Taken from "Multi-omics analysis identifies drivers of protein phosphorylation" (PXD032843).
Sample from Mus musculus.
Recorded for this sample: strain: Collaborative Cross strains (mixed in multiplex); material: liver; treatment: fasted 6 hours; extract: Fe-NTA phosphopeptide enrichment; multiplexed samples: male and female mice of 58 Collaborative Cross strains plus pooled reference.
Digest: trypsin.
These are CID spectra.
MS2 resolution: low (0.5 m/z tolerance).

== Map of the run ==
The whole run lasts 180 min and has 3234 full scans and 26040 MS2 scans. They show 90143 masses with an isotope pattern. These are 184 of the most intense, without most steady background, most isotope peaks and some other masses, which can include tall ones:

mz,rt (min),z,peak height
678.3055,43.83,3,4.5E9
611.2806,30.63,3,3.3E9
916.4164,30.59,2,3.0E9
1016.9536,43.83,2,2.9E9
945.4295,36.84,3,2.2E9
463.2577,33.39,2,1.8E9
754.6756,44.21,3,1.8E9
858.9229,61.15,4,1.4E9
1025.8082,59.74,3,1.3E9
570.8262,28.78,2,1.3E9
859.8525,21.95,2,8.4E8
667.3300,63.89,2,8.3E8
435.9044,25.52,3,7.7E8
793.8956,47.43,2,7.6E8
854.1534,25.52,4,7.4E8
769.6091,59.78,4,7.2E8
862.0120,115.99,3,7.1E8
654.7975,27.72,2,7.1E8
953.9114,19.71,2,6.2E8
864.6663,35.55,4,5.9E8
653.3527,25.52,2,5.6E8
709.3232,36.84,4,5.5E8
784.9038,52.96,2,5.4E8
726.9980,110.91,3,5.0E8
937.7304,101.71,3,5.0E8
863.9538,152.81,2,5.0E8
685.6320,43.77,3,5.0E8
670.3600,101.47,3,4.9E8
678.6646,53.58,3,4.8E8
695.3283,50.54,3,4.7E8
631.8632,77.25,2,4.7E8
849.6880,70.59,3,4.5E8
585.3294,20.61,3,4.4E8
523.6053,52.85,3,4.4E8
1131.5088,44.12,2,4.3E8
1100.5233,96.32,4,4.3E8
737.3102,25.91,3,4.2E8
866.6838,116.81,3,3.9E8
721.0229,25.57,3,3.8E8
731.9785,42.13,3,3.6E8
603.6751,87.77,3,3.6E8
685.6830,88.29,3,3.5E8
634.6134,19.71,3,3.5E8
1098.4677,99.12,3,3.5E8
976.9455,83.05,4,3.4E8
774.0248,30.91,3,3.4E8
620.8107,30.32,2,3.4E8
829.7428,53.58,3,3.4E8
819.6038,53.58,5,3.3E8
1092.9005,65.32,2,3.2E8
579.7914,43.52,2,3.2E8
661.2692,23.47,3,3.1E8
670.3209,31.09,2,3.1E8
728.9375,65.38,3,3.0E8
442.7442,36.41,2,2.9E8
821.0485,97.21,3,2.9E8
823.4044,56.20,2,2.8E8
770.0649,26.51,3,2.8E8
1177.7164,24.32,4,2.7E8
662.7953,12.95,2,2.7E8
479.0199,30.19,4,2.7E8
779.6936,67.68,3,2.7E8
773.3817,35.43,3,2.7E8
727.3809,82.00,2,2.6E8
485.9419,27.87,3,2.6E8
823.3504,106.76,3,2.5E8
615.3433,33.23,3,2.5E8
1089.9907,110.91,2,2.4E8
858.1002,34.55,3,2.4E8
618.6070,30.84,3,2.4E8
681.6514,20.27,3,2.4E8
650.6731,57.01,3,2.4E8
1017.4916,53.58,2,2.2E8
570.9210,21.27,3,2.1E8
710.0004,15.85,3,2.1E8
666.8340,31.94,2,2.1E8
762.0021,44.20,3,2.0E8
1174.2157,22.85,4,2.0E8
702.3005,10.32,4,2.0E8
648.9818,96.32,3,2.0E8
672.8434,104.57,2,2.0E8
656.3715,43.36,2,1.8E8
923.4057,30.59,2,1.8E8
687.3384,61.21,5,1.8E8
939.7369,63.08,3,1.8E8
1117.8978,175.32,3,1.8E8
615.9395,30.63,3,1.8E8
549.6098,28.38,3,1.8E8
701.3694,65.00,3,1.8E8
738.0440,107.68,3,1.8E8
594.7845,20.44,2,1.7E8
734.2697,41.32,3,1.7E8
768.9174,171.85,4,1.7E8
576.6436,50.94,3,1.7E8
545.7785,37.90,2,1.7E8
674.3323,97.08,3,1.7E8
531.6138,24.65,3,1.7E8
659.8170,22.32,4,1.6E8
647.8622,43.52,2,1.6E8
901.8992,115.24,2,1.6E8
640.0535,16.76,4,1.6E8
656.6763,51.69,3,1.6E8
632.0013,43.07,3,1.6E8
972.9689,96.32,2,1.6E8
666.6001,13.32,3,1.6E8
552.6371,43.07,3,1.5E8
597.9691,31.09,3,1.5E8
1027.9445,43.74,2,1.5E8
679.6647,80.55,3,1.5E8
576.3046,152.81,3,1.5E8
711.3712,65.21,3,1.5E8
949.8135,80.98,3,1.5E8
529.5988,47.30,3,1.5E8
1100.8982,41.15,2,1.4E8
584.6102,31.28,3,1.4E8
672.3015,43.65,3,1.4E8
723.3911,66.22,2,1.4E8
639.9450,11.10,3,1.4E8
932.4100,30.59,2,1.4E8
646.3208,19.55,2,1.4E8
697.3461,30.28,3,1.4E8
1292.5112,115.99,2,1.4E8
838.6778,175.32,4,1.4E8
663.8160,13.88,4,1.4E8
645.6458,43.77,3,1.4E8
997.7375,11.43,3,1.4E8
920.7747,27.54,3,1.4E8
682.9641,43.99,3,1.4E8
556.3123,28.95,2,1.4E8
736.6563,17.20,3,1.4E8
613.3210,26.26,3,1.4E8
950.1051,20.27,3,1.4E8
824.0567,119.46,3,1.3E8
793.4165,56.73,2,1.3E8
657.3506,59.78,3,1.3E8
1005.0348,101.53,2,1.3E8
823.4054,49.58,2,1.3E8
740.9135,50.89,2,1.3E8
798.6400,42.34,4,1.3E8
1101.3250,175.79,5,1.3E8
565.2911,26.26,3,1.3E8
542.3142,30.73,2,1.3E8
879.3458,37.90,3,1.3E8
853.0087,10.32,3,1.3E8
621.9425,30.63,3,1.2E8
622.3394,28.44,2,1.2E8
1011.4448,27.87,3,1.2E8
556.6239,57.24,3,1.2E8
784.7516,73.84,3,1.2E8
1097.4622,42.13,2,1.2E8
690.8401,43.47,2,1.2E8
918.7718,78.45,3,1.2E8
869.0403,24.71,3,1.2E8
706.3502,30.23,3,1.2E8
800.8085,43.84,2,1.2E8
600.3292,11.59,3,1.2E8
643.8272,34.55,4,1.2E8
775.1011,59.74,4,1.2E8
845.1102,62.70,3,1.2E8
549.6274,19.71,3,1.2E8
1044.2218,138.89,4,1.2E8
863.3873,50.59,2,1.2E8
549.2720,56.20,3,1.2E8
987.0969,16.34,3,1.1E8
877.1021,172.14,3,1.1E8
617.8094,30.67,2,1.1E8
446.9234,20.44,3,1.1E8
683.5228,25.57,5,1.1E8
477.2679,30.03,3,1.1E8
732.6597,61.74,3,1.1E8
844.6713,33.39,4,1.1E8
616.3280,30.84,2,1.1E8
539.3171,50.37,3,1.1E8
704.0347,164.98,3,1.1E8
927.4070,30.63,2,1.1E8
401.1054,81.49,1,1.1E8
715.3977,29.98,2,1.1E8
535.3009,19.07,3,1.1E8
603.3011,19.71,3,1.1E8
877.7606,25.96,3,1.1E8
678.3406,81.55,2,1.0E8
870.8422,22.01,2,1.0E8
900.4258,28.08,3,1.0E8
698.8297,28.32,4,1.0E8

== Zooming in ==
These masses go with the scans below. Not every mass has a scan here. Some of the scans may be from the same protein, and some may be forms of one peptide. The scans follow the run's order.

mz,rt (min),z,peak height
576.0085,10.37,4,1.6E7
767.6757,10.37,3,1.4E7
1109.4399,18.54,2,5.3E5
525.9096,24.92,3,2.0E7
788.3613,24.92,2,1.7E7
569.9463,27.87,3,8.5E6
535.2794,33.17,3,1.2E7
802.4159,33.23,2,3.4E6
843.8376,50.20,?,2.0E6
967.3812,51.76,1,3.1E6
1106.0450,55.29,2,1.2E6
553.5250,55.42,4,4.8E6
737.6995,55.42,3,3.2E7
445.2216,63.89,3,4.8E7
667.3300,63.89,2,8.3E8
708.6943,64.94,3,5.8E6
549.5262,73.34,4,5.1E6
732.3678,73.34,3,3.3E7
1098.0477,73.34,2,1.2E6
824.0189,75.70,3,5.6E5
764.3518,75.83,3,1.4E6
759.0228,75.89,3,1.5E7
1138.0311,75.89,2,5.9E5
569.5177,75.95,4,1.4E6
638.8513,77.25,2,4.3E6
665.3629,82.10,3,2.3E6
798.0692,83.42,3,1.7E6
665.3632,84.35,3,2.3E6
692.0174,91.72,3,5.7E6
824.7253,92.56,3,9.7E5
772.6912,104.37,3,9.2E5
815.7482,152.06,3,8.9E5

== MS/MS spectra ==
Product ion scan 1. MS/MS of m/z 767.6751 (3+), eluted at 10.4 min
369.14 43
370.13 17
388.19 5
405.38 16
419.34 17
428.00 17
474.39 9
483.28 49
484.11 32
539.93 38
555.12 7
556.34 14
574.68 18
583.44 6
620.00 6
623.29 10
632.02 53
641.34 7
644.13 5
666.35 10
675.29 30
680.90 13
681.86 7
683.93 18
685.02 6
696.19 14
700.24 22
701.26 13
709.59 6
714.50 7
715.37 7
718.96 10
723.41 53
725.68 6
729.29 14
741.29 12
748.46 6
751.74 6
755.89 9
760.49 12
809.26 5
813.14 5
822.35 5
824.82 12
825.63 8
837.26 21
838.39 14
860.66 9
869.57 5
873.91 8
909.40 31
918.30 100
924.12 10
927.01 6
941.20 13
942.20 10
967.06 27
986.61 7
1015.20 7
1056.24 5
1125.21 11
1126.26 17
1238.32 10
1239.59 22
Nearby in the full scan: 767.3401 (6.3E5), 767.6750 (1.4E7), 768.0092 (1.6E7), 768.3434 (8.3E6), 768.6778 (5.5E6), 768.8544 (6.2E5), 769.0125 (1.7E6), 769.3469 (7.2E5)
Marked peaks:
  369.14 y3 +HGR
  555.12 y5 +AD
  813.14 y7 +EE
  941.20 y8 +Q
  1056.24 y9 +D
  388.19 b2 +(tmt)-AS
  556.34 b4 +PA
  700.24 b6 +SG
  837.26 b7 +H
  419.34 b7++
  483.28 b8++ +Q
  539.93 b9++ +L
  623.29 b10++ +S(ph)
  680.90 b11++ +D
  909.40 b15++
  967.06 b16++ +D
  620.00 y11-H3PO4++
  574.68 b10-H3PO4++
  632.02 b11-H3PO4++
  696.19 b12-H3PO4++
  760.49 b13-H3PO4++
  860.66 b15-H3PO4++
  918.30 b16-H3PO4++
  986.61 b17-H3PO4++
  1015.20 b18-H3PO4++
  683.93 y12-H3PO4++ or y6
  838.39 b7 M+1
Putative peptide: (tmt)-ASPASGHQLS(ph)DQEEADHGR
Confidence in the match: 99%
From: Tight junction protein ZO-3 (Tjp3, Q9QXY1)

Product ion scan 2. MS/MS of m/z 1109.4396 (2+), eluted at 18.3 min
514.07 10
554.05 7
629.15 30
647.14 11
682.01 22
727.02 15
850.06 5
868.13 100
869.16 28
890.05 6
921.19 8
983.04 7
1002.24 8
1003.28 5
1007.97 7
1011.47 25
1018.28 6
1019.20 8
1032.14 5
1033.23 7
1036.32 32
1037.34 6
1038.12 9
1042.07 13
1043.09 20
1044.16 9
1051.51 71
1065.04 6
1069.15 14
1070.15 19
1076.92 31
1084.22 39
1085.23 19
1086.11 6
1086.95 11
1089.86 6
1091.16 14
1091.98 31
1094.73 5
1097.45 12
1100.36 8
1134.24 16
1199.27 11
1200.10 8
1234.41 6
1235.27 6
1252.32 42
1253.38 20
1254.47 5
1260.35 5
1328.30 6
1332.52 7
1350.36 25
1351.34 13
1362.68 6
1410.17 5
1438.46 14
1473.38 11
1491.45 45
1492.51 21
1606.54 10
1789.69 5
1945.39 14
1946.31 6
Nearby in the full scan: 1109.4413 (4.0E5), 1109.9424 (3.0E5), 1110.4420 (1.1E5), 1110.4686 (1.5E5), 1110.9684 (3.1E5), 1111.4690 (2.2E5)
Marked peaks:
  554.05 y4
  682.01 y6 +GA
  868.13 y8 +GE
  983.04 y9 +D
  1084.22 y10 +T
  1199.27 y11 +D
  1328.30 y12 +E
  1491.45 y13 +Y
  1606.54 y14 +D
  727.02 b4
  890.05 b5 +Y
  1019.20 b6 +E
  1134.24 b7 +D
  1235.27 b8 +T
  1350.36 b9 +D
  850.06 y8-H2O
  1473.38 y13-H2O
  1789.69 y16-H3PO4
  514.07 b3-H3PO4
  629.15 b4-H3PO4
  921.19 b6-H3PO4
  1002.24 b6-NH3
  1036.32 b7-H3PO4
  1252.32 b9-H3PO4
  1438.46 b11-H3PO4
  1945.39 b16-H3PO4
  1100.36 precursor-H2O++
  869.16 y8 M+1
  1003.28 b6-NH3 M+1
  1037.34 b7-H3PO4 M+1
  1085.23 y10 M+1
  1200.10 y11 M+1
  1253.38 b9-H3PO4 M+1
  1351.34 b9 M+1
  1492.51 y13 M+1
  1946.31 b16-H3PO4 M+1
Putative peptide: (tmt)-TNS(ph)DYEDTDGEGAYTDR
Confidence in the match: 80%
Runners-up: (tmt)-T(ph)NSDYEDTDGEGAYTDR [20%]
From: Tight junction protein ZO-3 (Tjp3, Q9QXY1)

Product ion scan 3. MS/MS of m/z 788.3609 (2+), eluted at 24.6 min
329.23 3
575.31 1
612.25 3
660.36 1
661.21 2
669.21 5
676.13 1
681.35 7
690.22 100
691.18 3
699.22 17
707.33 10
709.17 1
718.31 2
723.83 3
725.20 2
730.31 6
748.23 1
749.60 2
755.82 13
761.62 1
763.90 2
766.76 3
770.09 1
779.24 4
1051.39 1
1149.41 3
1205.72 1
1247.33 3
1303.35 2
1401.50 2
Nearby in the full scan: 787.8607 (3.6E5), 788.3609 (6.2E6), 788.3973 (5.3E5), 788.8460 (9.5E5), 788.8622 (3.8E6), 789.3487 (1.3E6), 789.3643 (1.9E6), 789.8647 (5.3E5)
Marked peaks:
  699.22 y5
  1247.33 y9
  329.23 b1 +(tmt)-V
  1401.50 b9
  681.35 y5-H2O
  1149.41 y9-H3PO4
Putative peptide: (tmt)-VPS(ph)RQS(ph)LEDR
Confidence in the match: 99%
From: Tight junction protein ZO-3 (Tjp3, Q9QXY1)

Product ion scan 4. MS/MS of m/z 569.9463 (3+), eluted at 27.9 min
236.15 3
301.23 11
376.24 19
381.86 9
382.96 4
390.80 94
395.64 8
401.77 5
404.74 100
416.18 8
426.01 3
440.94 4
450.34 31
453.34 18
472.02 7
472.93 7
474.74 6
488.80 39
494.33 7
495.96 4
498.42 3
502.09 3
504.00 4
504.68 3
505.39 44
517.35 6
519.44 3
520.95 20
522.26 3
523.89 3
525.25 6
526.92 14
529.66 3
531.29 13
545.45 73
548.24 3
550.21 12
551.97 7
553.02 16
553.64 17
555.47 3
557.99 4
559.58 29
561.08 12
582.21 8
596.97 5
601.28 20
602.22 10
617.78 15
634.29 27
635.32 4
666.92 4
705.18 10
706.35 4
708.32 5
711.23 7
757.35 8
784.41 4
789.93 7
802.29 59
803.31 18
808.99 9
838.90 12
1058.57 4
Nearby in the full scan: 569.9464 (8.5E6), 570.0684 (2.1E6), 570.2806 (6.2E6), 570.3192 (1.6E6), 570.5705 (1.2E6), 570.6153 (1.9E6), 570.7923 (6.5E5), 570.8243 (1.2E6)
Marked peaks:
  376.24 y1 +K(tmt)
  505.39 y2 +E
  634.29 y3 +E
  705.18 y4 +A
  802.29 y5 +P
  401.77 y5++
  450.34 y6++ +P
  582.21 y8++ +PS(ph)
  301.23 b1 +(tmt)-A
  416.18 b2 +D
  545.45 b3 +E
  666.92 b10++
  711.23 b5-H3PO4
  404.74 b6-H3PO4++
  453.34 b7-H3PO4++
  488.80 b8-H3PO4++
  553.64 b9-H3PO4++
  617.78 b10-H3PO4++
  517.35 a3
  635.32 y3 M+1
  706.35 y4 M+1
  803.31 y5 M+1
Putative peptide: (tmt)-ADEPS(ph)PPAEEK(tmt)
Confidence in the match: 99%
From: General transcription factor 3C polypeptide 4 (Gtf3c4, Q8BMQ2)

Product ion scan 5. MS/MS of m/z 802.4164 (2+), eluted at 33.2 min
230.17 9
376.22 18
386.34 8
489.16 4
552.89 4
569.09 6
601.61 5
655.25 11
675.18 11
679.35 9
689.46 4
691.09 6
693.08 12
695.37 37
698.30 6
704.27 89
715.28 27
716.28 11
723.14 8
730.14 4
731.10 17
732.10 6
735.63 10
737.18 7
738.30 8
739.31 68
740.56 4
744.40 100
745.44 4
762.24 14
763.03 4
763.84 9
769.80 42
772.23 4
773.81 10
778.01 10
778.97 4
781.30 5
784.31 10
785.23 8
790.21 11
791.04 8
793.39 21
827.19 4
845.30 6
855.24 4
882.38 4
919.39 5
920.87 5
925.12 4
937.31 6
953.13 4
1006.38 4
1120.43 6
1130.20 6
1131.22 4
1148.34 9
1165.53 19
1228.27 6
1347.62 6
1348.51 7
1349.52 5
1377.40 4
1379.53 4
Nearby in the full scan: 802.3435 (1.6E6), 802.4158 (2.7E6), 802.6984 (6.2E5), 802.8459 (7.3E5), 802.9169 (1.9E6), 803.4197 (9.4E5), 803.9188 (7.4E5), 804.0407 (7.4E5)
Marked peaks:
  376.22 y1 +K(tmt)
  679.35 y4 +FGV
  552.89 y7++ +S(ph)EE
  386.34 b1 +(tmt)-R
  919.39 y6-H2O
  1006.38 y7-H3PO4
  1120.43 y8-H3PO4
  698.30 b4-H3PO4
  793.39 precursor-H2O++
Putative peptide: (tmt)-RNS(ph)EEFGVK(tmt)
Confidence in the match: 90%
From: Tight junction protein ZO-3 (Tjp3, Q9QXY1)

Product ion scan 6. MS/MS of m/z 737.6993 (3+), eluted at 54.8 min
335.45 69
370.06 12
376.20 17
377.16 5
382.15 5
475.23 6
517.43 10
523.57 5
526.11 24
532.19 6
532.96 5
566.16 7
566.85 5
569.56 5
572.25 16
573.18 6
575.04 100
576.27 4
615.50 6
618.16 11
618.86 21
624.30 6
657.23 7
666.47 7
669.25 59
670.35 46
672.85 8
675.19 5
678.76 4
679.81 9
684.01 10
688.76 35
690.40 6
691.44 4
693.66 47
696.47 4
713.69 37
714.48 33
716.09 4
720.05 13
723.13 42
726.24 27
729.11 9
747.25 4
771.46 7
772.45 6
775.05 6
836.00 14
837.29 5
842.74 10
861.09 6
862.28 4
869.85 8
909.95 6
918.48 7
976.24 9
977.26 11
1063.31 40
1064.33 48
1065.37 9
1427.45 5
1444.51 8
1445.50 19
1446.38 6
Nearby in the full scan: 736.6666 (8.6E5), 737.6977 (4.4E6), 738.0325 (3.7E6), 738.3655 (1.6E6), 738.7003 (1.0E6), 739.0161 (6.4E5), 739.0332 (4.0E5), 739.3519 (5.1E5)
Marked peaks:
  376.20 y1 +K(tmt)
  475.23 y2 +V
  572.25 y3 +P
  669.25 y4 +P
  575.04 y8++
  618.16 y9++ +S
  747.25 b5
  976.24 b7 +ND
  1063.31 b8 +S
  532.19 b8++
  624.30 b10++ +PS
  688.76 b11++ +Q
  918.48 b15++
  370.06 y5-H3PO4++
  684.01 y11-H3PO4++
  842.74 y14-H3PO4++
  1444.51 b12-H3PO4
  723.13 b12-H3PO4++
  679.81 b11-NH3++ or b11-H2O++
  377.16 y1 M+1
  573.18 y3 M+1
Putative peptide: (tmt)-AELGM(ox)NDSPSQS(ph)PPVK(tmt)
Confidence in the match: 98%
From: Acetyl-coenzyme A synthetase, cytoplasmic (Acss2, Q9QXG4)

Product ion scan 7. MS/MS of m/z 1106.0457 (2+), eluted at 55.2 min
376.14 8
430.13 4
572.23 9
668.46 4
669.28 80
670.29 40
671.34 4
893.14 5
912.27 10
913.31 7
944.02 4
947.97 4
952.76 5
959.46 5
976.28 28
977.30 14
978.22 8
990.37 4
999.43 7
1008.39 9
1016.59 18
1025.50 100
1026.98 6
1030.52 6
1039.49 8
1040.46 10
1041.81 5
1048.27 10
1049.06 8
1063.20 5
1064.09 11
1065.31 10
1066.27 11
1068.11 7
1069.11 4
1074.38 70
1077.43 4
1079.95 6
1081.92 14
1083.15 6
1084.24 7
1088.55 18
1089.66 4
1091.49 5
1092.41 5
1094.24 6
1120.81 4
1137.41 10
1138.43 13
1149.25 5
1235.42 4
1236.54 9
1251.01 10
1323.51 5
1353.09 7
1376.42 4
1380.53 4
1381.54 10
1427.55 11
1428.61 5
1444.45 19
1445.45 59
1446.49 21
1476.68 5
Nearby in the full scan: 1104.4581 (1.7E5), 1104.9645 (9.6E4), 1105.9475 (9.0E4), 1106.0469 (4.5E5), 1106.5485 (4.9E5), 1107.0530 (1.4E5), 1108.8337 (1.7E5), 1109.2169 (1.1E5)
The same neutral mass as scan 6, in a different charge state and at about the same time. Recurring here: that scan's b7, y1 and y4.
Marked peaks:
  376.14 y1 +K(tmt)
  669.28 y4 +PPV
  430.13 b2 +(tmt)-AE
  976.28 b7
  959.46 b7-NH3
  572.23 y3 or a4
  670.29 y4 M+1
  977.30 b7 M+1
Putative peptide: (tmt)-AELGM(ox)NDSPSQS(ph)PPVK(tmt)
Confidence in the match: 65%
Runners-up: (tmt)-AELGM(ox)NDS(ph)PSQSPPVK(tmt) [20%]; (tmt)-AELGM(ox)NDSPS(ph)QSPPVK(tmt) [5%]
From: Acetyl-coenzyme A synthetase, cytoplasmic (Acss2, Q9QXG4)

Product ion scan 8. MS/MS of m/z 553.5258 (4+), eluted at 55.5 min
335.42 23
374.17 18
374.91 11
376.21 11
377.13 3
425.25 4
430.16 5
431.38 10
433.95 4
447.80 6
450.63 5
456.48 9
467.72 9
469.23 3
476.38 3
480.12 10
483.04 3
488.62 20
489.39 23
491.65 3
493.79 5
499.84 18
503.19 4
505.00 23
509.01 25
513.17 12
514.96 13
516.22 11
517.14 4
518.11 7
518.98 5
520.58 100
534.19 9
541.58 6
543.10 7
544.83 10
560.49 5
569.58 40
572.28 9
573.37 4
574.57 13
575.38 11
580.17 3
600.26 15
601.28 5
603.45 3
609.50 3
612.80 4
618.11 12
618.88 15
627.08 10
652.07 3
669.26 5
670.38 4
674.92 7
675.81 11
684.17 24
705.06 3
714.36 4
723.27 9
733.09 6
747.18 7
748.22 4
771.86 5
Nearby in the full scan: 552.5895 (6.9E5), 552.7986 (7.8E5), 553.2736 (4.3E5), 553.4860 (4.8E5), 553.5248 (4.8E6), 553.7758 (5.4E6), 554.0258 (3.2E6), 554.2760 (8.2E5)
Marked peaks:
  376.21 y1 +K(tmt)
  335.42 y4++ +PPV
  675.81 y10++
  430.16 b2 +(tmt)-AE
  600.26 b4 +LG
  569.58 y9-H3PO4++
  627.08 y10-H3PO4++
  377.13 y1 M+1
  601.28 b4 M+1
Putative peptide: (tmt)-AELGM(ox)NDSPSQS(ph)PPVK(tmt)
Confidence in the match: 70%
Runners-up: (tmt)-AELGM(ox)NDS(ph)PSQSPPVK(tmt) [20%]; (tmt)-AELGM(ox)NDSPS(ph)QSPPVK(tmt) [10%]
From: Acetyl-coenzyme A synthetase, cytoplasmic (Acss2, Q9QXG4)

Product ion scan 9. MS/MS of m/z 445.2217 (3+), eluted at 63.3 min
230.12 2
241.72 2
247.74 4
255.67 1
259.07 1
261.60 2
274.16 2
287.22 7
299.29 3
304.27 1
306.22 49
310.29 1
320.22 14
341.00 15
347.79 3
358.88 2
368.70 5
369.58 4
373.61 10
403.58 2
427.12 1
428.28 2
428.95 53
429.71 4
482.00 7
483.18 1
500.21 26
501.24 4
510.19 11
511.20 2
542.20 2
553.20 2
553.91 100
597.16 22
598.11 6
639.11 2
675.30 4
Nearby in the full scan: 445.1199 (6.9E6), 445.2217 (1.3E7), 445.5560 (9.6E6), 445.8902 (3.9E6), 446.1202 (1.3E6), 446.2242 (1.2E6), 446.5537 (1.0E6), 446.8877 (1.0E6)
Marked peaks:
  274.16 y2 +VR
  500.21 y4 +PE
  597.16 y5 +P
  299.29 y5++
  347.79 y6++ +P
  287.22 b1 +(tmt)-G
  320.22 b4-H3PO4++
  368.70 b5-H3PO4++
  501.24 y4 M+1
  598.11 y5 M+1
Putative peptide: (tmt)-GWS(ph)PPPEVR
Confidence in the match: 99%
From: Acetyl-coenzyme A synthetase, cytoplasmic (Acss2, Q9QXG4)

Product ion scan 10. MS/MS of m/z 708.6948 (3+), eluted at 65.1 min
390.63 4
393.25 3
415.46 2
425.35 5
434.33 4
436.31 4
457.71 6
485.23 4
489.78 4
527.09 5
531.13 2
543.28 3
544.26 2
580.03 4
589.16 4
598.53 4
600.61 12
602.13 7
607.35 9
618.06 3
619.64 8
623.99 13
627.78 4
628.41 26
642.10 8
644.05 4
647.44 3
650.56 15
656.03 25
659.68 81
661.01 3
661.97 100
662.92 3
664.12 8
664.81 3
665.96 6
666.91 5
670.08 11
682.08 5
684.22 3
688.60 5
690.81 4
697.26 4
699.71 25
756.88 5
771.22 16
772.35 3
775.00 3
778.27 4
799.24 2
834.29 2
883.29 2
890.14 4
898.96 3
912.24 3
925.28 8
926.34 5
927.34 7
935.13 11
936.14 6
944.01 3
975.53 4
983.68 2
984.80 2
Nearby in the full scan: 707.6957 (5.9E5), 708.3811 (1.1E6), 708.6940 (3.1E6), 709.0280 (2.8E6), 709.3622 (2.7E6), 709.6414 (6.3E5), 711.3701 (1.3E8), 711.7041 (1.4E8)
Marked peaks: none made
Putative peptide: no peptide assigned

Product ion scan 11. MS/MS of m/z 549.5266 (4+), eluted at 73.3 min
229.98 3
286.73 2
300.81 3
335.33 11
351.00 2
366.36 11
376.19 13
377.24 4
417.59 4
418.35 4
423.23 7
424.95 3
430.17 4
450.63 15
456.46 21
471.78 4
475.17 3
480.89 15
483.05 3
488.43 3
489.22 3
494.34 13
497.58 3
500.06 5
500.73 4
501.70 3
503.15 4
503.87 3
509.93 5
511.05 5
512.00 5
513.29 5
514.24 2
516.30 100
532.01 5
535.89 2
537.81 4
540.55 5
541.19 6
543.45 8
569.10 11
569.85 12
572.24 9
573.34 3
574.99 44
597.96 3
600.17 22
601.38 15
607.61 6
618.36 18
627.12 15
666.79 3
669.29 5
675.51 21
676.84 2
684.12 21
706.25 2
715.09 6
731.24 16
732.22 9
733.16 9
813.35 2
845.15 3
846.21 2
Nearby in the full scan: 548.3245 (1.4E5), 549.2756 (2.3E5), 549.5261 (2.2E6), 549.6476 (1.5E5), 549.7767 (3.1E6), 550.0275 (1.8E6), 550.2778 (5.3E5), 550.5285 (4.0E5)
Relative to scan 6, the neutral mass is about 16.00 Da lighter. Shared peaks include that scan's y1, y2, y3, y4, y8++ and y9++. Moved by the same mass: that scan's b5 to 731.24.
Marked peaks:
  376.19 y1 +K(tmt)
  475.17 y2 +V
  572.24 y3 +P
  669.29 y4 +P
  335.33 y4++
  574.99 y8++
  618.36 y9++ +S
  675.51 y10++ +D
  733.16 y11++ +N
  430.17 b2 +(tmt)-AE
  600.17 b4 +LG
  731.24 b5 +M
  569.10 y9-H3PO4++
  377.24 y1 M+1
  573.34 y3 M+1
  732.22 b5 M+1
Putative peptide: (tmt)-AELGMNDSPSQS(ph)PPVK(tmt)
Confidence in the match: 75%
Runners-up: (tmt)-AELGMNDS(ph)PSQSPPVK(tmt) [15%]; (tmt)-AELGMNDSPS(ph)QSPPVK(tmt) [5%]
From: Acetyl-coenzyme A synthetase, cytoplasmic (Acss2, Q9QXG4)

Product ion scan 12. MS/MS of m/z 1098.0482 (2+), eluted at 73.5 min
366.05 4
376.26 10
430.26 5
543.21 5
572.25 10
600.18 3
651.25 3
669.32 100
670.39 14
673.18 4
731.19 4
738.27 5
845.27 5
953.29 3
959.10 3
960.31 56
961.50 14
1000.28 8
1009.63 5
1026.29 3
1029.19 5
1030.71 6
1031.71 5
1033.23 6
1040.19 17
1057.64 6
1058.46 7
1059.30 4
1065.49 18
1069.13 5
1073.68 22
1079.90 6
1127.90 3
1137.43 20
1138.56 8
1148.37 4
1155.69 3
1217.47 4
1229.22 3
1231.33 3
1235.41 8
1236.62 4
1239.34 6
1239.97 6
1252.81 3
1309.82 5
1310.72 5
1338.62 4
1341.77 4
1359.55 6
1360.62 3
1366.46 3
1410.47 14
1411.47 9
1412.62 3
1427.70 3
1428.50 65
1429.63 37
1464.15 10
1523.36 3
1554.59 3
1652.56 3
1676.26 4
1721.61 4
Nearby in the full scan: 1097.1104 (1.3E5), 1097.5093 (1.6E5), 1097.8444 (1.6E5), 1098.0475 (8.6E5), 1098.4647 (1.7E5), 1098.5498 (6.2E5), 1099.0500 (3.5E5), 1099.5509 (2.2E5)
Relative to scan 6, this peptide measures about 15.99 Da lighter. The peaks in common include scan 6's y1, y3 and y4. Moved by the same mass: scan 6's b5 to 731.19, b7 to 960.31.
Marked peaks:
  376.26 y1 +K(tmt)
  572.25 y3 +PV
  669.32 y4 +P
  1148.37 y8
  1235.41 y9 +S
  1652.56 y13
  430.26 b2 +(tmt)-AE
  543.21 b3 +L
  600.18 b4 +G
  731.19 b5 +M
  845.27 b6 +N
  960.31 b7 +D
  1231.33 b10 +SPS
  1359.55 b11 +Q
  651.25 y4-H2O
  738.27 y5-H3PO4
  1137.43 y9-H3PO4
  1217.47 y9-H2O
  1366.46 y11-H3PO4
  1554.59 y13-H3PO4
  1428.50 b12-H3PO4
  1721.61 b15-H3PO4
  670.39 y4 M+1
  961.50 b7 M+1
  1138.56 y9-H3PO4 M+1
  1360.62 b11 M+1
  1429.63 b12-H3PO4 M+1
Putative peptide: (tmt)-AELGMNDSPSQS(ph)PPVK(tmt)
Confidence in the match: 99%
From: Acetyl-coenzyme A synthetase, cytoplasmic (Acss2, Q9QXG4)

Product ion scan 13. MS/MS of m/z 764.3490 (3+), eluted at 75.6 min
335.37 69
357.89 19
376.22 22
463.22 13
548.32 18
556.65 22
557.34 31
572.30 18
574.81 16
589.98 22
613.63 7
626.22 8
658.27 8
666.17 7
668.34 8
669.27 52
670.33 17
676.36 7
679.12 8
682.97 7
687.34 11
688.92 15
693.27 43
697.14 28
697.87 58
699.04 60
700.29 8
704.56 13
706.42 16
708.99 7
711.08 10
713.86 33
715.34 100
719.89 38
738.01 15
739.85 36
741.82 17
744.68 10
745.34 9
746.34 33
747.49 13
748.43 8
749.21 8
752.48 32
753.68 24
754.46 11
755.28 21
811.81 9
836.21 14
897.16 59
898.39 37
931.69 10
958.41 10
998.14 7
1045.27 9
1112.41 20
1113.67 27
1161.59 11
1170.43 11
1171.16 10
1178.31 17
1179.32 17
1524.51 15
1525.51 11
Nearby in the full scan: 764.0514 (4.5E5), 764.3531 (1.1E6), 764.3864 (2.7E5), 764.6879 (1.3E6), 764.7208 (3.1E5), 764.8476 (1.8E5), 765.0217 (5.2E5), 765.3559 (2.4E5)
Relative to scan 6, this peptide measures about 79.95 Da heavier. Recurring here: that scan's y1, y4 and y8++. Shifted by that mass, divided by the ion's charge: that scan's y9++ to 658.27.
Marked peaks:
  376.22 y1 +K(tmt)
  669.27 y4 +PPV
  335.37 y4++
  836.21 y5 +S(ph)
  574.81 y8++ +PSQ
  658.27 y9++ +S(ph)
  931.69 y14++
  679.12 b11-H3PO4++
  1524.51 b12-H3PO4
  572.30 y3 or b8++
  811.81 b12++ or b13-H3PO4++
  958.41 b15++ or b7-H2O
  670.33 y4 M+1
  1525.51 b12-H3PO4 M+1
Putative peptide: (tmt)-AELGM(ox)NDS(ph)PSQS(ph)PPVK(tmt)
Confidence in the match: 85%
From: Acetyl-coenzyme A synthetase, cytoplasmic (Acss2, Q9QXG4)

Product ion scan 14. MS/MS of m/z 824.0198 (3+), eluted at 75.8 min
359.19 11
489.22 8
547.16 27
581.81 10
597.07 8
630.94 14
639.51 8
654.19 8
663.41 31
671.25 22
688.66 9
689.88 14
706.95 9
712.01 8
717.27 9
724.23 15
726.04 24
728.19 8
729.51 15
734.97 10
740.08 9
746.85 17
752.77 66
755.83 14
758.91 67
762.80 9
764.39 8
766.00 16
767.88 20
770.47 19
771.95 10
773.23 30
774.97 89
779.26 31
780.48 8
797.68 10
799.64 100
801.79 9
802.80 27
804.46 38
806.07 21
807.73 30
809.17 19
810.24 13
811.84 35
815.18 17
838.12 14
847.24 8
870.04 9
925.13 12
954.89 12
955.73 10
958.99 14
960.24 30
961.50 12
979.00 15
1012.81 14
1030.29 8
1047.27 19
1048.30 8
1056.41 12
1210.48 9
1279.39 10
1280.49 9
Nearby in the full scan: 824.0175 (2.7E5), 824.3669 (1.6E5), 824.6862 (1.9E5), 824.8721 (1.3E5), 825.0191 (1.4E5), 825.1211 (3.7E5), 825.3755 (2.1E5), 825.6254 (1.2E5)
Marked peaks:
  359.19 y3 +SPR
  671.25 y6 +PQS
  838.12 y7 +S(ph)
  925.13 y8 +S
  547.16 y10++ +PA
  630.94 y11++ +S(ph)
  712.01 y12++ +Y
  755.83 y13++ +S
  811.84 y14++ +L
  847.24 b5
  960.24 b6 +L
  1210.48 b8 +SY
  773.23 b11++ +S(ph)PA
  1012.81 b15++
  1056.41 b16++ +S
  654.19 y6-NH3
  581.81 y11-H3PO4++
  706.95 y13-H3PO4++
  1279.39 b9-H3PO4
  688.66 b10-H3PO4++
  724.23 b11-H3PO4++
  764.39 b11-H2O++
  767.88 b12-H3PO4++
  807.73 b12-H2O++
  663.41 y12-H3PO4++ or b3
  1047.27 b7 or b16-H2O++
  1280.49 b9-H3PO4 M+1
Putative peptide: (tmt)-C(cam)IC(cam)PSLSYS(ph)PASS(ph)PQSSPR
Confidence in the match: 95%
From: Calcium/calmodulin-dependent protein kinase kinase 2 (Camkk2, Q8C078)

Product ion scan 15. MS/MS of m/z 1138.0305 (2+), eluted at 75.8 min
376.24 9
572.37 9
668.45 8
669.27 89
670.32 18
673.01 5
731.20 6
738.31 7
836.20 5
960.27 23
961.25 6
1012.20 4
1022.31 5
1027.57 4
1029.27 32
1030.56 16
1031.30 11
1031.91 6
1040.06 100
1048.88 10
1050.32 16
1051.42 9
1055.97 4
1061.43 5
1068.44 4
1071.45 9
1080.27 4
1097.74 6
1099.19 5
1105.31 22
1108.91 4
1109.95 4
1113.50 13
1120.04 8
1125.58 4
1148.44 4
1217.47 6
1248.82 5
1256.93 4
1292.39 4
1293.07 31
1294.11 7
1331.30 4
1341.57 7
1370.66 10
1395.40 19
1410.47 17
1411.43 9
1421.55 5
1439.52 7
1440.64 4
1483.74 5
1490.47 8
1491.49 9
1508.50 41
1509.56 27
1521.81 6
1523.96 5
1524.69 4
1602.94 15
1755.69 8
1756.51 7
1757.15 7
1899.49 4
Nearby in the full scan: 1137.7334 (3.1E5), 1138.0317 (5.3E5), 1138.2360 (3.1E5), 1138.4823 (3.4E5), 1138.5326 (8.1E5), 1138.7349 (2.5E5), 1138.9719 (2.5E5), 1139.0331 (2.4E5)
Relative to scan 12, this peptide measures about 79.96 Da heavier. Shared peaks include scan 12's b5, b7, y1, y3, y4 and y8. Shifted by that mass: scan 12's b11 to 1439.52.
Marked peaks:
  376.24 y1 +K(tmt)
  572.37 y3 +PV
  669.27 y4 +P
  836.20 y5 +S(ph)
  1148.44 y8 +PSQ
  731.20 b5
  960.27 b7 +ND
  1439.52 b11
  1899.49 b15
  738.31 y5-H3PO4
  1050.32 y8-H3PO4
  1217.47 y9-H3PO4
  1029.27 b8-H3PO4
  1341.57 b11-H3PO4
  1421.55 b11-H2O
  1508.50 b12-H3PO4
  670.32 y4 M+1
  961.25 b7 M+1
  1440.64 b11 M+1
  1509.56 b12-H3PO4 M+1
Putative peptide: (tmt)-AELGMNDS(ph)PSQS(ph)PPVK(tmt)
Confidence in the match: 98%
From: Acetyl-coenzyme A synthetase, cytoplasmic (Acss2, Q9QXG4)

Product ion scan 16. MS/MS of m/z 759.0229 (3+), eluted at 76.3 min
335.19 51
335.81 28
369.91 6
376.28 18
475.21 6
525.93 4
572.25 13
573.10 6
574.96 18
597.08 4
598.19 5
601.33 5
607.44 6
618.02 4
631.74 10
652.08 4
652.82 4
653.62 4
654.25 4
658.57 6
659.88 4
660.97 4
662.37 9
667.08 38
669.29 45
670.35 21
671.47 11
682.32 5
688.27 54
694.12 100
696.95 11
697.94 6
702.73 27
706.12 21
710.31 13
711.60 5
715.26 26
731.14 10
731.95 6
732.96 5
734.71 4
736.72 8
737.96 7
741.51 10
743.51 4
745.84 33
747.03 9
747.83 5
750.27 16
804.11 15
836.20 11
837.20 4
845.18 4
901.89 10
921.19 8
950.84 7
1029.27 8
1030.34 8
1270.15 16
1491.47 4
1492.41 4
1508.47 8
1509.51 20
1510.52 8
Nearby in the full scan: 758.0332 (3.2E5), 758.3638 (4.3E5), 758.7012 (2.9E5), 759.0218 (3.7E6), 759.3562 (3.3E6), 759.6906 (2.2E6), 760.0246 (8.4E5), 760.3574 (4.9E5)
Same neutral mass as scan 15, at another charge and at about the same time. The peaks in common include that scan's b5, y1, y3, y4 and y5.
Marked peaks:
  376.28 y1 +K(tmt)
  475.21 y2 +V
  572.25 y3 +P
  669.29 y4 +P
  335.19 y4++
  836.20 y5 +S(ph)
  574.96 y8++ +PSQ
  731.14 b5
  845.18 b6 +N
  804.11 b12++
  369.91 y5-H3PO4++
  525.93 y8-H3PO4++
  667.08 y10-H3PO4++
  1029.27 b8-H3PO4
  607.44 b10-H3PO4++
  1508.47 b12-H3PO4
  901.89 b15-H3PO4++
  573.10 y3 M+1
  670.35 y4 M+1
  731.95 b5 M+1
  837.20 y5 M+1
Putative peptide: (tmt)-AELGMNDS(ph)PSQS(ph)PPVK(tmt)
Confidence in the match: 90%
Runners-up: (tmt)-AELGMNDSPS(ph)QS(ph)PPVK(tmt) [5%]
From: Acetyl-coenzyme A synthetase, cytoplasmic (Acss2, Q9QXG4)

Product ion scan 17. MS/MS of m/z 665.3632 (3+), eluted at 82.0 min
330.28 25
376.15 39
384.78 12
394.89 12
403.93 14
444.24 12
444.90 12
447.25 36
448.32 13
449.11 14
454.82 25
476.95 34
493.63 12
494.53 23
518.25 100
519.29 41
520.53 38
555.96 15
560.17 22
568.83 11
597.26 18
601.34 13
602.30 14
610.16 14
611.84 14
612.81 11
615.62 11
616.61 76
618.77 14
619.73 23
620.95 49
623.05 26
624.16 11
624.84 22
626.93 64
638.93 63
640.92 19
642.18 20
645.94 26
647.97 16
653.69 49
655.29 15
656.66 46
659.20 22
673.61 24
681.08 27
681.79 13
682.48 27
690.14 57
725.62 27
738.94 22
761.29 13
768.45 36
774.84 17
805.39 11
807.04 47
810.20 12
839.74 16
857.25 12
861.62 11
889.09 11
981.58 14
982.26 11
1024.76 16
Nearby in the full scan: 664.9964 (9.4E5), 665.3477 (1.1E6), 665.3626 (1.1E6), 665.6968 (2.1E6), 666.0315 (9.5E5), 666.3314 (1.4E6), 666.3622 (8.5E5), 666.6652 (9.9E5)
Marked peaks:
  447.25 y2 +AK(tmt)
  518.25 y3 +A
  768.45 y5 +HI
  476.95 y7++ +PS
  555.96 y9++ +AS
  839.74 y14++
  682.48 b11++
  738.94 b12++ +I
  690.14 b12-H3PO4++
  725.62 b13-H3PO4++
  376.15 y1 or a2
  560.17 b4-H3PO4 or y14+++
  448.32 y2 M+1
  519.29 y3 M+1
Putative peptide: (tmt)-SSSS(ph)LLASPSHIAAK(tmt)
Confidence in the match: 40%
Runners-up: (tmt)-SSS(ph)SLLASPSHIAAK(tmt) [30%]; (tmt)-SS(ph)SSLLASPSHIAAK(tmt) [20%]; (tmt)-S(ph)SSSLLASPSHIAAK(tmt) [5%]
From: Extended synaptotagmin-2 (Esyt2, Q3TZZ7)

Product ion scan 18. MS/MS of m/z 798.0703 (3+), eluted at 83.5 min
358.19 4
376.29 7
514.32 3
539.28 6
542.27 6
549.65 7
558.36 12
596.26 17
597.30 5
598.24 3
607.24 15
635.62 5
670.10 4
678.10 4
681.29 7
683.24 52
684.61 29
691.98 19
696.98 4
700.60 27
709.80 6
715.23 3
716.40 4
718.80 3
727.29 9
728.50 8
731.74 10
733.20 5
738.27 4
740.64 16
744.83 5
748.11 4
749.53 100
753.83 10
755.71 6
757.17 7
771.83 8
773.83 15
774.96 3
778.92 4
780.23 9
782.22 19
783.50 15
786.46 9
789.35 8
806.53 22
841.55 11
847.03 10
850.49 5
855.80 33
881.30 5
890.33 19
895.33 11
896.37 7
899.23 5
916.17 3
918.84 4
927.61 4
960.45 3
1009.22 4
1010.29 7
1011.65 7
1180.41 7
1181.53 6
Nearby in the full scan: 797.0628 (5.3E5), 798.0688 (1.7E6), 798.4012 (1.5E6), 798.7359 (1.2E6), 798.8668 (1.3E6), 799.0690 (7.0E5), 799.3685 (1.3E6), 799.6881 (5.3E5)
Marked peaks:
  376.29 y1 +K(tmt)
  539.28 y2 +Y
  596.26 y3 +G
  683.24 y4 +S
  782.22 y5 +V
  895.33 y6 +L
  1180.41 y9 +GLD
  549.65 b9++
  607.24 b10++ +N
  691.98 b12++ +GL
  749.53 b13++ +D
  855.80 b15++ +LV
  542.27 b3-H2O
  881.30 b7-NH3
  700.60 b13-H3PO4++
  806.53 b15-H3PO4++
  740.64 b13-NH3++ or b13-H2O++
  890.33 b16-NH3++ or b16-H2O++
  597.30 y3 M+1
  896.37 y6 M+1
  1181.53 y9 M+1
Putative peptide: (tmt)-RSSGGGS(ph)EANGLDLVSGYK(tmt)
Confidence in the match: 50%
Runners-up: (tmt)-RS(ph)SGGGSEANGLDLVSGYK(tmt) [25%]; (tmt)-RSS(ph)GGGSEANGLDLVSGYK(tmt) [25%]
From: Tight junction protein ZO-3 (Tjp3, Q9QXY1)

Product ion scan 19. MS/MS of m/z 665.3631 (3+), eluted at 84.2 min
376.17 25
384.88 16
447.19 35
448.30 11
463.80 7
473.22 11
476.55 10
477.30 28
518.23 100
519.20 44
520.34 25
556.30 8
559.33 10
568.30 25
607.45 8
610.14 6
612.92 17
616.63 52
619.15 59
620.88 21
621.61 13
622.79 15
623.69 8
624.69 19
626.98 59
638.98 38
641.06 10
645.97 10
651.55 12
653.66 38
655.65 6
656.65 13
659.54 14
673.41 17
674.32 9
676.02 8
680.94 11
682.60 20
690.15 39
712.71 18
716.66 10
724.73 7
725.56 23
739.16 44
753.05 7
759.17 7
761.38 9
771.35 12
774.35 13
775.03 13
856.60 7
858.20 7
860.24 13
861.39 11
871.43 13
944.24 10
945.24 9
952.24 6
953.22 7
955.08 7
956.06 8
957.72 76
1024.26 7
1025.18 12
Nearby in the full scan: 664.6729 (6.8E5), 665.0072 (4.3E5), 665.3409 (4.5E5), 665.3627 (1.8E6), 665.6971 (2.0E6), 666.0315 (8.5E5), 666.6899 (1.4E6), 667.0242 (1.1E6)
Marked peaks:
  447.19 y2 +AK(tmt)
  518.23 y3 +A
  384.88 y5++ +HI
  712.71 y12++
  771.35 b5
  682.60 b11++
  739.16 b12++ +I
  774.35 b13++ +A
  690.15 b12-H3PO4++
  725.56 b13-H3PO4++
  376.17 y1 or a2
  473.22 b3-H3PO4 or b8-H3PO4++
  673.41 b11-H2O++ or b5-H3PO4
  659.54 precursor-H2O+++
  448.30 y2 M+1
  519.20 y3 M+1
Putative peptide: (tmt)-SSS(ph)SLLASPSHIAAK(tmt)
Confidence in the match: 45%
Runners-up: (tmt)-SS(ph)SSLLASPSHIAAK(tmt) [30%]; (tmt)-S(ph)SSSLLASPSHIAAK(tmt) [15%]; (tmt)-SSSS(ph)LLASPSHIAAK(tmt) [5%]
From: Extended synaptotagmin-2 (Esyt2, Q3TZZ7)

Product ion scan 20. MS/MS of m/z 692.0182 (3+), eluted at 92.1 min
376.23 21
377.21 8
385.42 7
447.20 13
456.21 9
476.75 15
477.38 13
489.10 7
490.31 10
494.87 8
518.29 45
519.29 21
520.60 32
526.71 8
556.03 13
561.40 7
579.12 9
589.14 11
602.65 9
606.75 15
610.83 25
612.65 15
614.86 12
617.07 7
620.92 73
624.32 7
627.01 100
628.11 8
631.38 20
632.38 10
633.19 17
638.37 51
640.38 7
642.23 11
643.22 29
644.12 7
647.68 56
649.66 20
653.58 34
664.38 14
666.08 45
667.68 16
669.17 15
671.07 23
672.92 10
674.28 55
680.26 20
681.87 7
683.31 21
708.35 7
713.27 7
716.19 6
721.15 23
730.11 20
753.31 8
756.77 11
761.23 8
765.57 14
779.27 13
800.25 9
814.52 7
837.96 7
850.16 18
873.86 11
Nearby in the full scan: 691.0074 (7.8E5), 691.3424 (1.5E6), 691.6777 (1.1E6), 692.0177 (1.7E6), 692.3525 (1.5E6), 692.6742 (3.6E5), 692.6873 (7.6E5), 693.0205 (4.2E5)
Marked peaks:
  376.23 y1 +K(tmt)
  447.20 y2 +A
  518.29 y3 +A
  631.38 y4 +I
  476.75 y7++ +PSH
  520.60 y8++ +S
  556.03 y9++ +A
  612.65 y10++ +L
  669.17 y11++ +L
  653.58 b10++
  814.52 b13++ +HIA
  850.16 b14++ +A
  640.38 b4-H3PO4
  753.31 b5-H3PO4
  561.40 b9-H3PO4++
  713.27 b11-H2O++
  730.11 b12-H3PO4++
  765.57 b13-H3PO4++
  456.21 a2
  519.29 y3 M+1
  632.38 y4 M+1
Putative peptide: (tmt)-SS(ph)SS(ph)LLASPSHIAAK(tmt)
Confidence in the match: 20%
Runners-up: (tmt)-SS(ph)S(ph)SLLASPSHIAAK(tmt) [20%]; (tmt)-S(ph)S(ph)SSLLASPSHIAAK(tmt) [15%]; (tmt)-SSS(ph)S(ph)LLASPSHIAAK(tmt) [15%]
From: Extended synaptotagmin-2 (Esyt2, Q3TZZ7), if the peptide is right

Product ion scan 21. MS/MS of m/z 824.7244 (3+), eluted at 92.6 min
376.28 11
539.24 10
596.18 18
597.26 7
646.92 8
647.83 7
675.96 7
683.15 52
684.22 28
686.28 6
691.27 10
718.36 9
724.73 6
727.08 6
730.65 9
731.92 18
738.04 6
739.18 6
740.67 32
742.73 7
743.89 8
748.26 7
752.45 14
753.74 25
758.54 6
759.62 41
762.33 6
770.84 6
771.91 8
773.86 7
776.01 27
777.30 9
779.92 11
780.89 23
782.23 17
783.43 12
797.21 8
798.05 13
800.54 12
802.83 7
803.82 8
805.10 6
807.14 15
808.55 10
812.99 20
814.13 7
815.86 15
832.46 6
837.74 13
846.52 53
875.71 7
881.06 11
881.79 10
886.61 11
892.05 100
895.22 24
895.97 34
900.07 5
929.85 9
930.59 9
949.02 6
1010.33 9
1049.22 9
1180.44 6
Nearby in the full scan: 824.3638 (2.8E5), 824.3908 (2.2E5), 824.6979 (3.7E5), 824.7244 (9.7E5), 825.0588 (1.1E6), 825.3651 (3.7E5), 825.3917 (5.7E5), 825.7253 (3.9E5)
Marked peaks:
  376.28 y1 +K(tmt)
  539.24 y2 +Y
  596.18 y3 +G
  782.23 y5 +VS
  1010.33 y7 +DL
  1180.44 y9 +GL
  731.92 b12++
  1049.22 b18++
  740.67 b13-H3PO4++
  846.52 b15-H3PO4++
  929.85 b16-H2O++
  683.15 y4 or y11++
  895.22 y6 or b15++
  597.26 y3 M+1
Putative peptide: (tmt)-RS(ph)SGGGS(ph)EANGLDLVSGYK(tmt)
Confidence in the match: 35%
Runners-up: (tmt)-RSS(ph)GGGS(ph)EANGLDLVSGYK(tmt) [35%]; (tmt)-RS(ph)S(ph)GGGSEANGLDLVSGYK(tmt) [25%]
From: Tight junction protein ZO-3 (Tjp3, Q9QXY1)

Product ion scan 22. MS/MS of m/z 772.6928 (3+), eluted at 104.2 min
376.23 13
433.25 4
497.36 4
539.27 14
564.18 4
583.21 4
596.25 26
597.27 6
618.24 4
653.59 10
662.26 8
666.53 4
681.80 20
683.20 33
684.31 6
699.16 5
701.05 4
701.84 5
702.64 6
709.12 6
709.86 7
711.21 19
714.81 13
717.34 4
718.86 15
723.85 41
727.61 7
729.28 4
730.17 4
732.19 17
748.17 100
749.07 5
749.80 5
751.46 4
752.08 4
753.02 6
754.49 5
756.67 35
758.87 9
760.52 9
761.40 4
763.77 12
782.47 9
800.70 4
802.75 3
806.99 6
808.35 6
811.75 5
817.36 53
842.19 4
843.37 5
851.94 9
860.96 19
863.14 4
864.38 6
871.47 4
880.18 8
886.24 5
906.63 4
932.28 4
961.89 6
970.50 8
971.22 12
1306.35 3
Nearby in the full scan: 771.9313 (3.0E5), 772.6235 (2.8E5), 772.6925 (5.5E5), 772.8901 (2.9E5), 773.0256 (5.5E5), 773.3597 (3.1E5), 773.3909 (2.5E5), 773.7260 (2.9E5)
Marked peaks:
  376.23 y1 +K(tmt)
  539.27 y2 +Y
  596.25 y3 +G
  782.47 y5 +VS
  748.17 y12++
  1306.35 b11
  653.59 b11++
  711.21 b12++ +D
  817.36 b14++ +LV
  860.96 b15++ +S
  971.22 b17++ +GY
  662.26 b12-H3PO4++
  718.86 b13-H3PO4++
  758.87 b13-H2O++
  851.94 b15-H2O++
  683.20 y4 or y11++
Putative peptide: (tmt)-SS(ph)GGGS(ph)EANGLDLVSGYK(tmt)
Confidence in the match: 45%
Runners-up: (tmt)-S(ph)SGGGS(ph)EANGLDLVSGYK(tmt) [25%]; (tmt)-S(ph)S(ph)GGGSEANGLDLVSGYK(tmt) [20%]
From: Tight junction protein ZO-3 (Tjp3, Q9QXY1)

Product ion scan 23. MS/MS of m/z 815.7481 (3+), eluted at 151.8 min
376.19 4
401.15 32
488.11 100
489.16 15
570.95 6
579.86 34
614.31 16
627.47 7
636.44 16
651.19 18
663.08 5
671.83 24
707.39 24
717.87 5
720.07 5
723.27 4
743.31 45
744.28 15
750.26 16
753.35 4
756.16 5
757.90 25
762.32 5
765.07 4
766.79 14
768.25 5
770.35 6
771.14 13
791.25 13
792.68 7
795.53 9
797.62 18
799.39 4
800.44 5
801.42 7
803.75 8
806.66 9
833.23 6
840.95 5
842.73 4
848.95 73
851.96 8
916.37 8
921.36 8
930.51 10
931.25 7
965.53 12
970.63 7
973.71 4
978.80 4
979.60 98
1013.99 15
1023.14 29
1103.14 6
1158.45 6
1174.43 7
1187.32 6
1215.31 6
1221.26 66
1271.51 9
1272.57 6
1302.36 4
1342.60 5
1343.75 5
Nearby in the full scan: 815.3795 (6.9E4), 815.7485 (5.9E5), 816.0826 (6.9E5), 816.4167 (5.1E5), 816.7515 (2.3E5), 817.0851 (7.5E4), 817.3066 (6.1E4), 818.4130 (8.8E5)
Marked peaks:
  401.15 y3 +PER
  488.11 y4 +S
  651.19 y5 +Y
  931.25 y7 +S(ph)L
  1174.43 y10 +AAT
  717.87 y12++ +FI
  803.75 y14++ +GN
  851.96 y15++ +P
  916.37 y16++ +E
  614.31 b4
  743.31 b5 +E
  1158.45 b9
  579.86 b9++
  1271.51 b10 +I
  636.44 b10++
  1342.60 b11 +A
  671.83 b11++
  707.39 b12++ +A
  757.90 b13++ +T
  979.60 b16++ +S(ph)LY
  1023.14 b17++ +S
  833.23 y7-H3PO4
  848.95 b15-H3PO4++
  930.51 b16-H3PO4++
  1013.99 b17-H2O++
  489.16 y4 M+1
  744.28 b5 M+1
  1272.57 b10 M+1
  1343.75 b11 M+1
Putative peptide: (tmt)-VSVVEPGNFIAATS(ph)LYSPER
Confidence in the match: 95%
From: D-beta-hydroxybutyrate dehydrogenase, mitochondrial (Bdh1, Q80XN0)

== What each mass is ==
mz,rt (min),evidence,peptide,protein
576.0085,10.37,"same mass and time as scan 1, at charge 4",(tmt)-ASPASGHQLS(ph)DQEEADHGR,Tjp3
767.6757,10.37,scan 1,(tmt)-ASPASGHQLS(ph)DQEEADHGR,Tjp3
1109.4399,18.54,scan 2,(tmt)-TNS(ph)DYEDTDGEGAYTDR (site uncertain),Tjp3
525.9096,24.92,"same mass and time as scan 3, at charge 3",(tmt)-VPS(ph)RQS(ph)LEDR,Tjp3
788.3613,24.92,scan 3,(tmt)-VPS(ph)RQS(ph)LEDR,Tjp3
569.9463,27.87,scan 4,(tmt)-ADEPS(ph)PPAEEK(tmt),Gtf3c4
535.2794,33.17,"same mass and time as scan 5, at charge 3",(tmt)-RNS(ph)EEFGVK(tmt),Tjp3
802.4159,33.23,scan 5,(tmt)-RNS(ph)EEFGVK(tmt),Tjp3
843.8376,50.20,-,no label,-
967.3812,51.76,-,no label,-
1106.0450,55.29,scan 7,(tmt)-AELGM(ox)NDSPSQS(ph)PPVK(tmt) (site uncertain),Acss2
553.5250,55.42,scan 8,(tmt)-AELGM(ox)NDSPSQS(ph)PPVK(tmt) (site uncertain),Acss2
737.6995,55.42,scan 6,(tmt)-AELGM(ox)NDSPSQS(ph)PPVK(tmt),Acss2
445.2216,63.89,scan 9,(tmt)-GWS(ph)PPPEVR,Acss2
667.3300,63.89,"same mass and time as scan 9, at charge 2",(tmt)-GWS(ph)PPPEVR,Acss2
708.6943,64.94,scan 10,no label,-
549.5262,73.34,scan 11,(tmt)-AELGMNDSPSQS(ph)PPVK(tmt) (site uncertain),Acss2
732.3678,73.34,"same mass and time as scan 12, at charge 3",(tmt)-AELGMNDSPSQS(ph)PPVK(tmt),Acss2
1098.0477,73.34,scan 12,(tmt)-AELGMNDSPSQS(ph)PPVK(tmt),Acss2
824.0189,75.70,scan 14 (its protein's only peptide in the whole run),(tmt)-C(cam)IC(cam)PSLSYS(ph)PASS(ph)PQSSPR,Camkk2 (rests on one peptide)
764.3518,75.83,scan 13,(tmt)-AELGM(ox)NDS(ph)PSQS(ph)PPVK(tmt),Acss2
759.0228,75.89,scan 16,(tmt)-AELGMNDS(ph)PSQS(ph)PPVK(tmt) (site uncertain),Acss2
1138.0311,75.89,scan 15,(tmt)-AELGMNDS(ph)PSQS(ph)PPVK(tmt),Acss2
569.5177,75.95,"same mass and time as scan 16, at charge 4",(tmt)-AELGMNDS(ph)PSQS(ph)PPVK(tmt) (site uncertain),Acss2
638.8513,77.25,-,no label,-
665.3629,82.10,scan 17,(tmt)-SSSS(ph)LLASPSHIAAK(tmt) (site uncertain),Esyt2
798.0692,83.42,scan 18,(tmt)-RSSGGGS(ph)EANGLDLVSGYK(tmt) (site uncertain),Tjp3
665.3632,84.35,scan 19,(tmt)-SSS(ph)SLLASPSHIAAK(tmt) (site uncertain),Esyt2
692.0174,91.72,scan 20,(tmt)-SS(ph)SS(ph)LLASPSHIAAK(tmt) (only a guess),"Esyt2, if the peptide is right"
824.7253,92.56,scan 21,(tmt)-RS(ph)SGGGS(ph)EANGLDLVSGYK(tmt) (site uncertain),Tjp3
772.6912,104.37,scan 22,(tmt)-SS(ph)GGGS(ph)EANGLDLVSGYK(tmt) (site uncertain),Tjp3
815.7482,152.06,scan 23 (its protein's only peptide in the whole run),(tmt)-VSVVEPGNFIAATS(ph)LYSPER,Bdh1 (rests on one peptide)

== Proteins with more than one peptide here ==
- Scans 1, 2, 3, 5, 18, 21 and 22: 6 peptides of Tight junction protein ZO-3 (Tjp3, Q9QXY1). These scans cover residues 102-120, 155-173, 193-201, 354-363 and 795-811 of its 905 residues.
- Scans 6, 7, 8, 9, 11, 12, 13, 15 and 16: 2 peptides of Acetyl-coenzyme A synthetase, cytoplasmic (Acss2, Q9QXG4). These scans cover residues 28-36 and 256-271 of its 701 residues.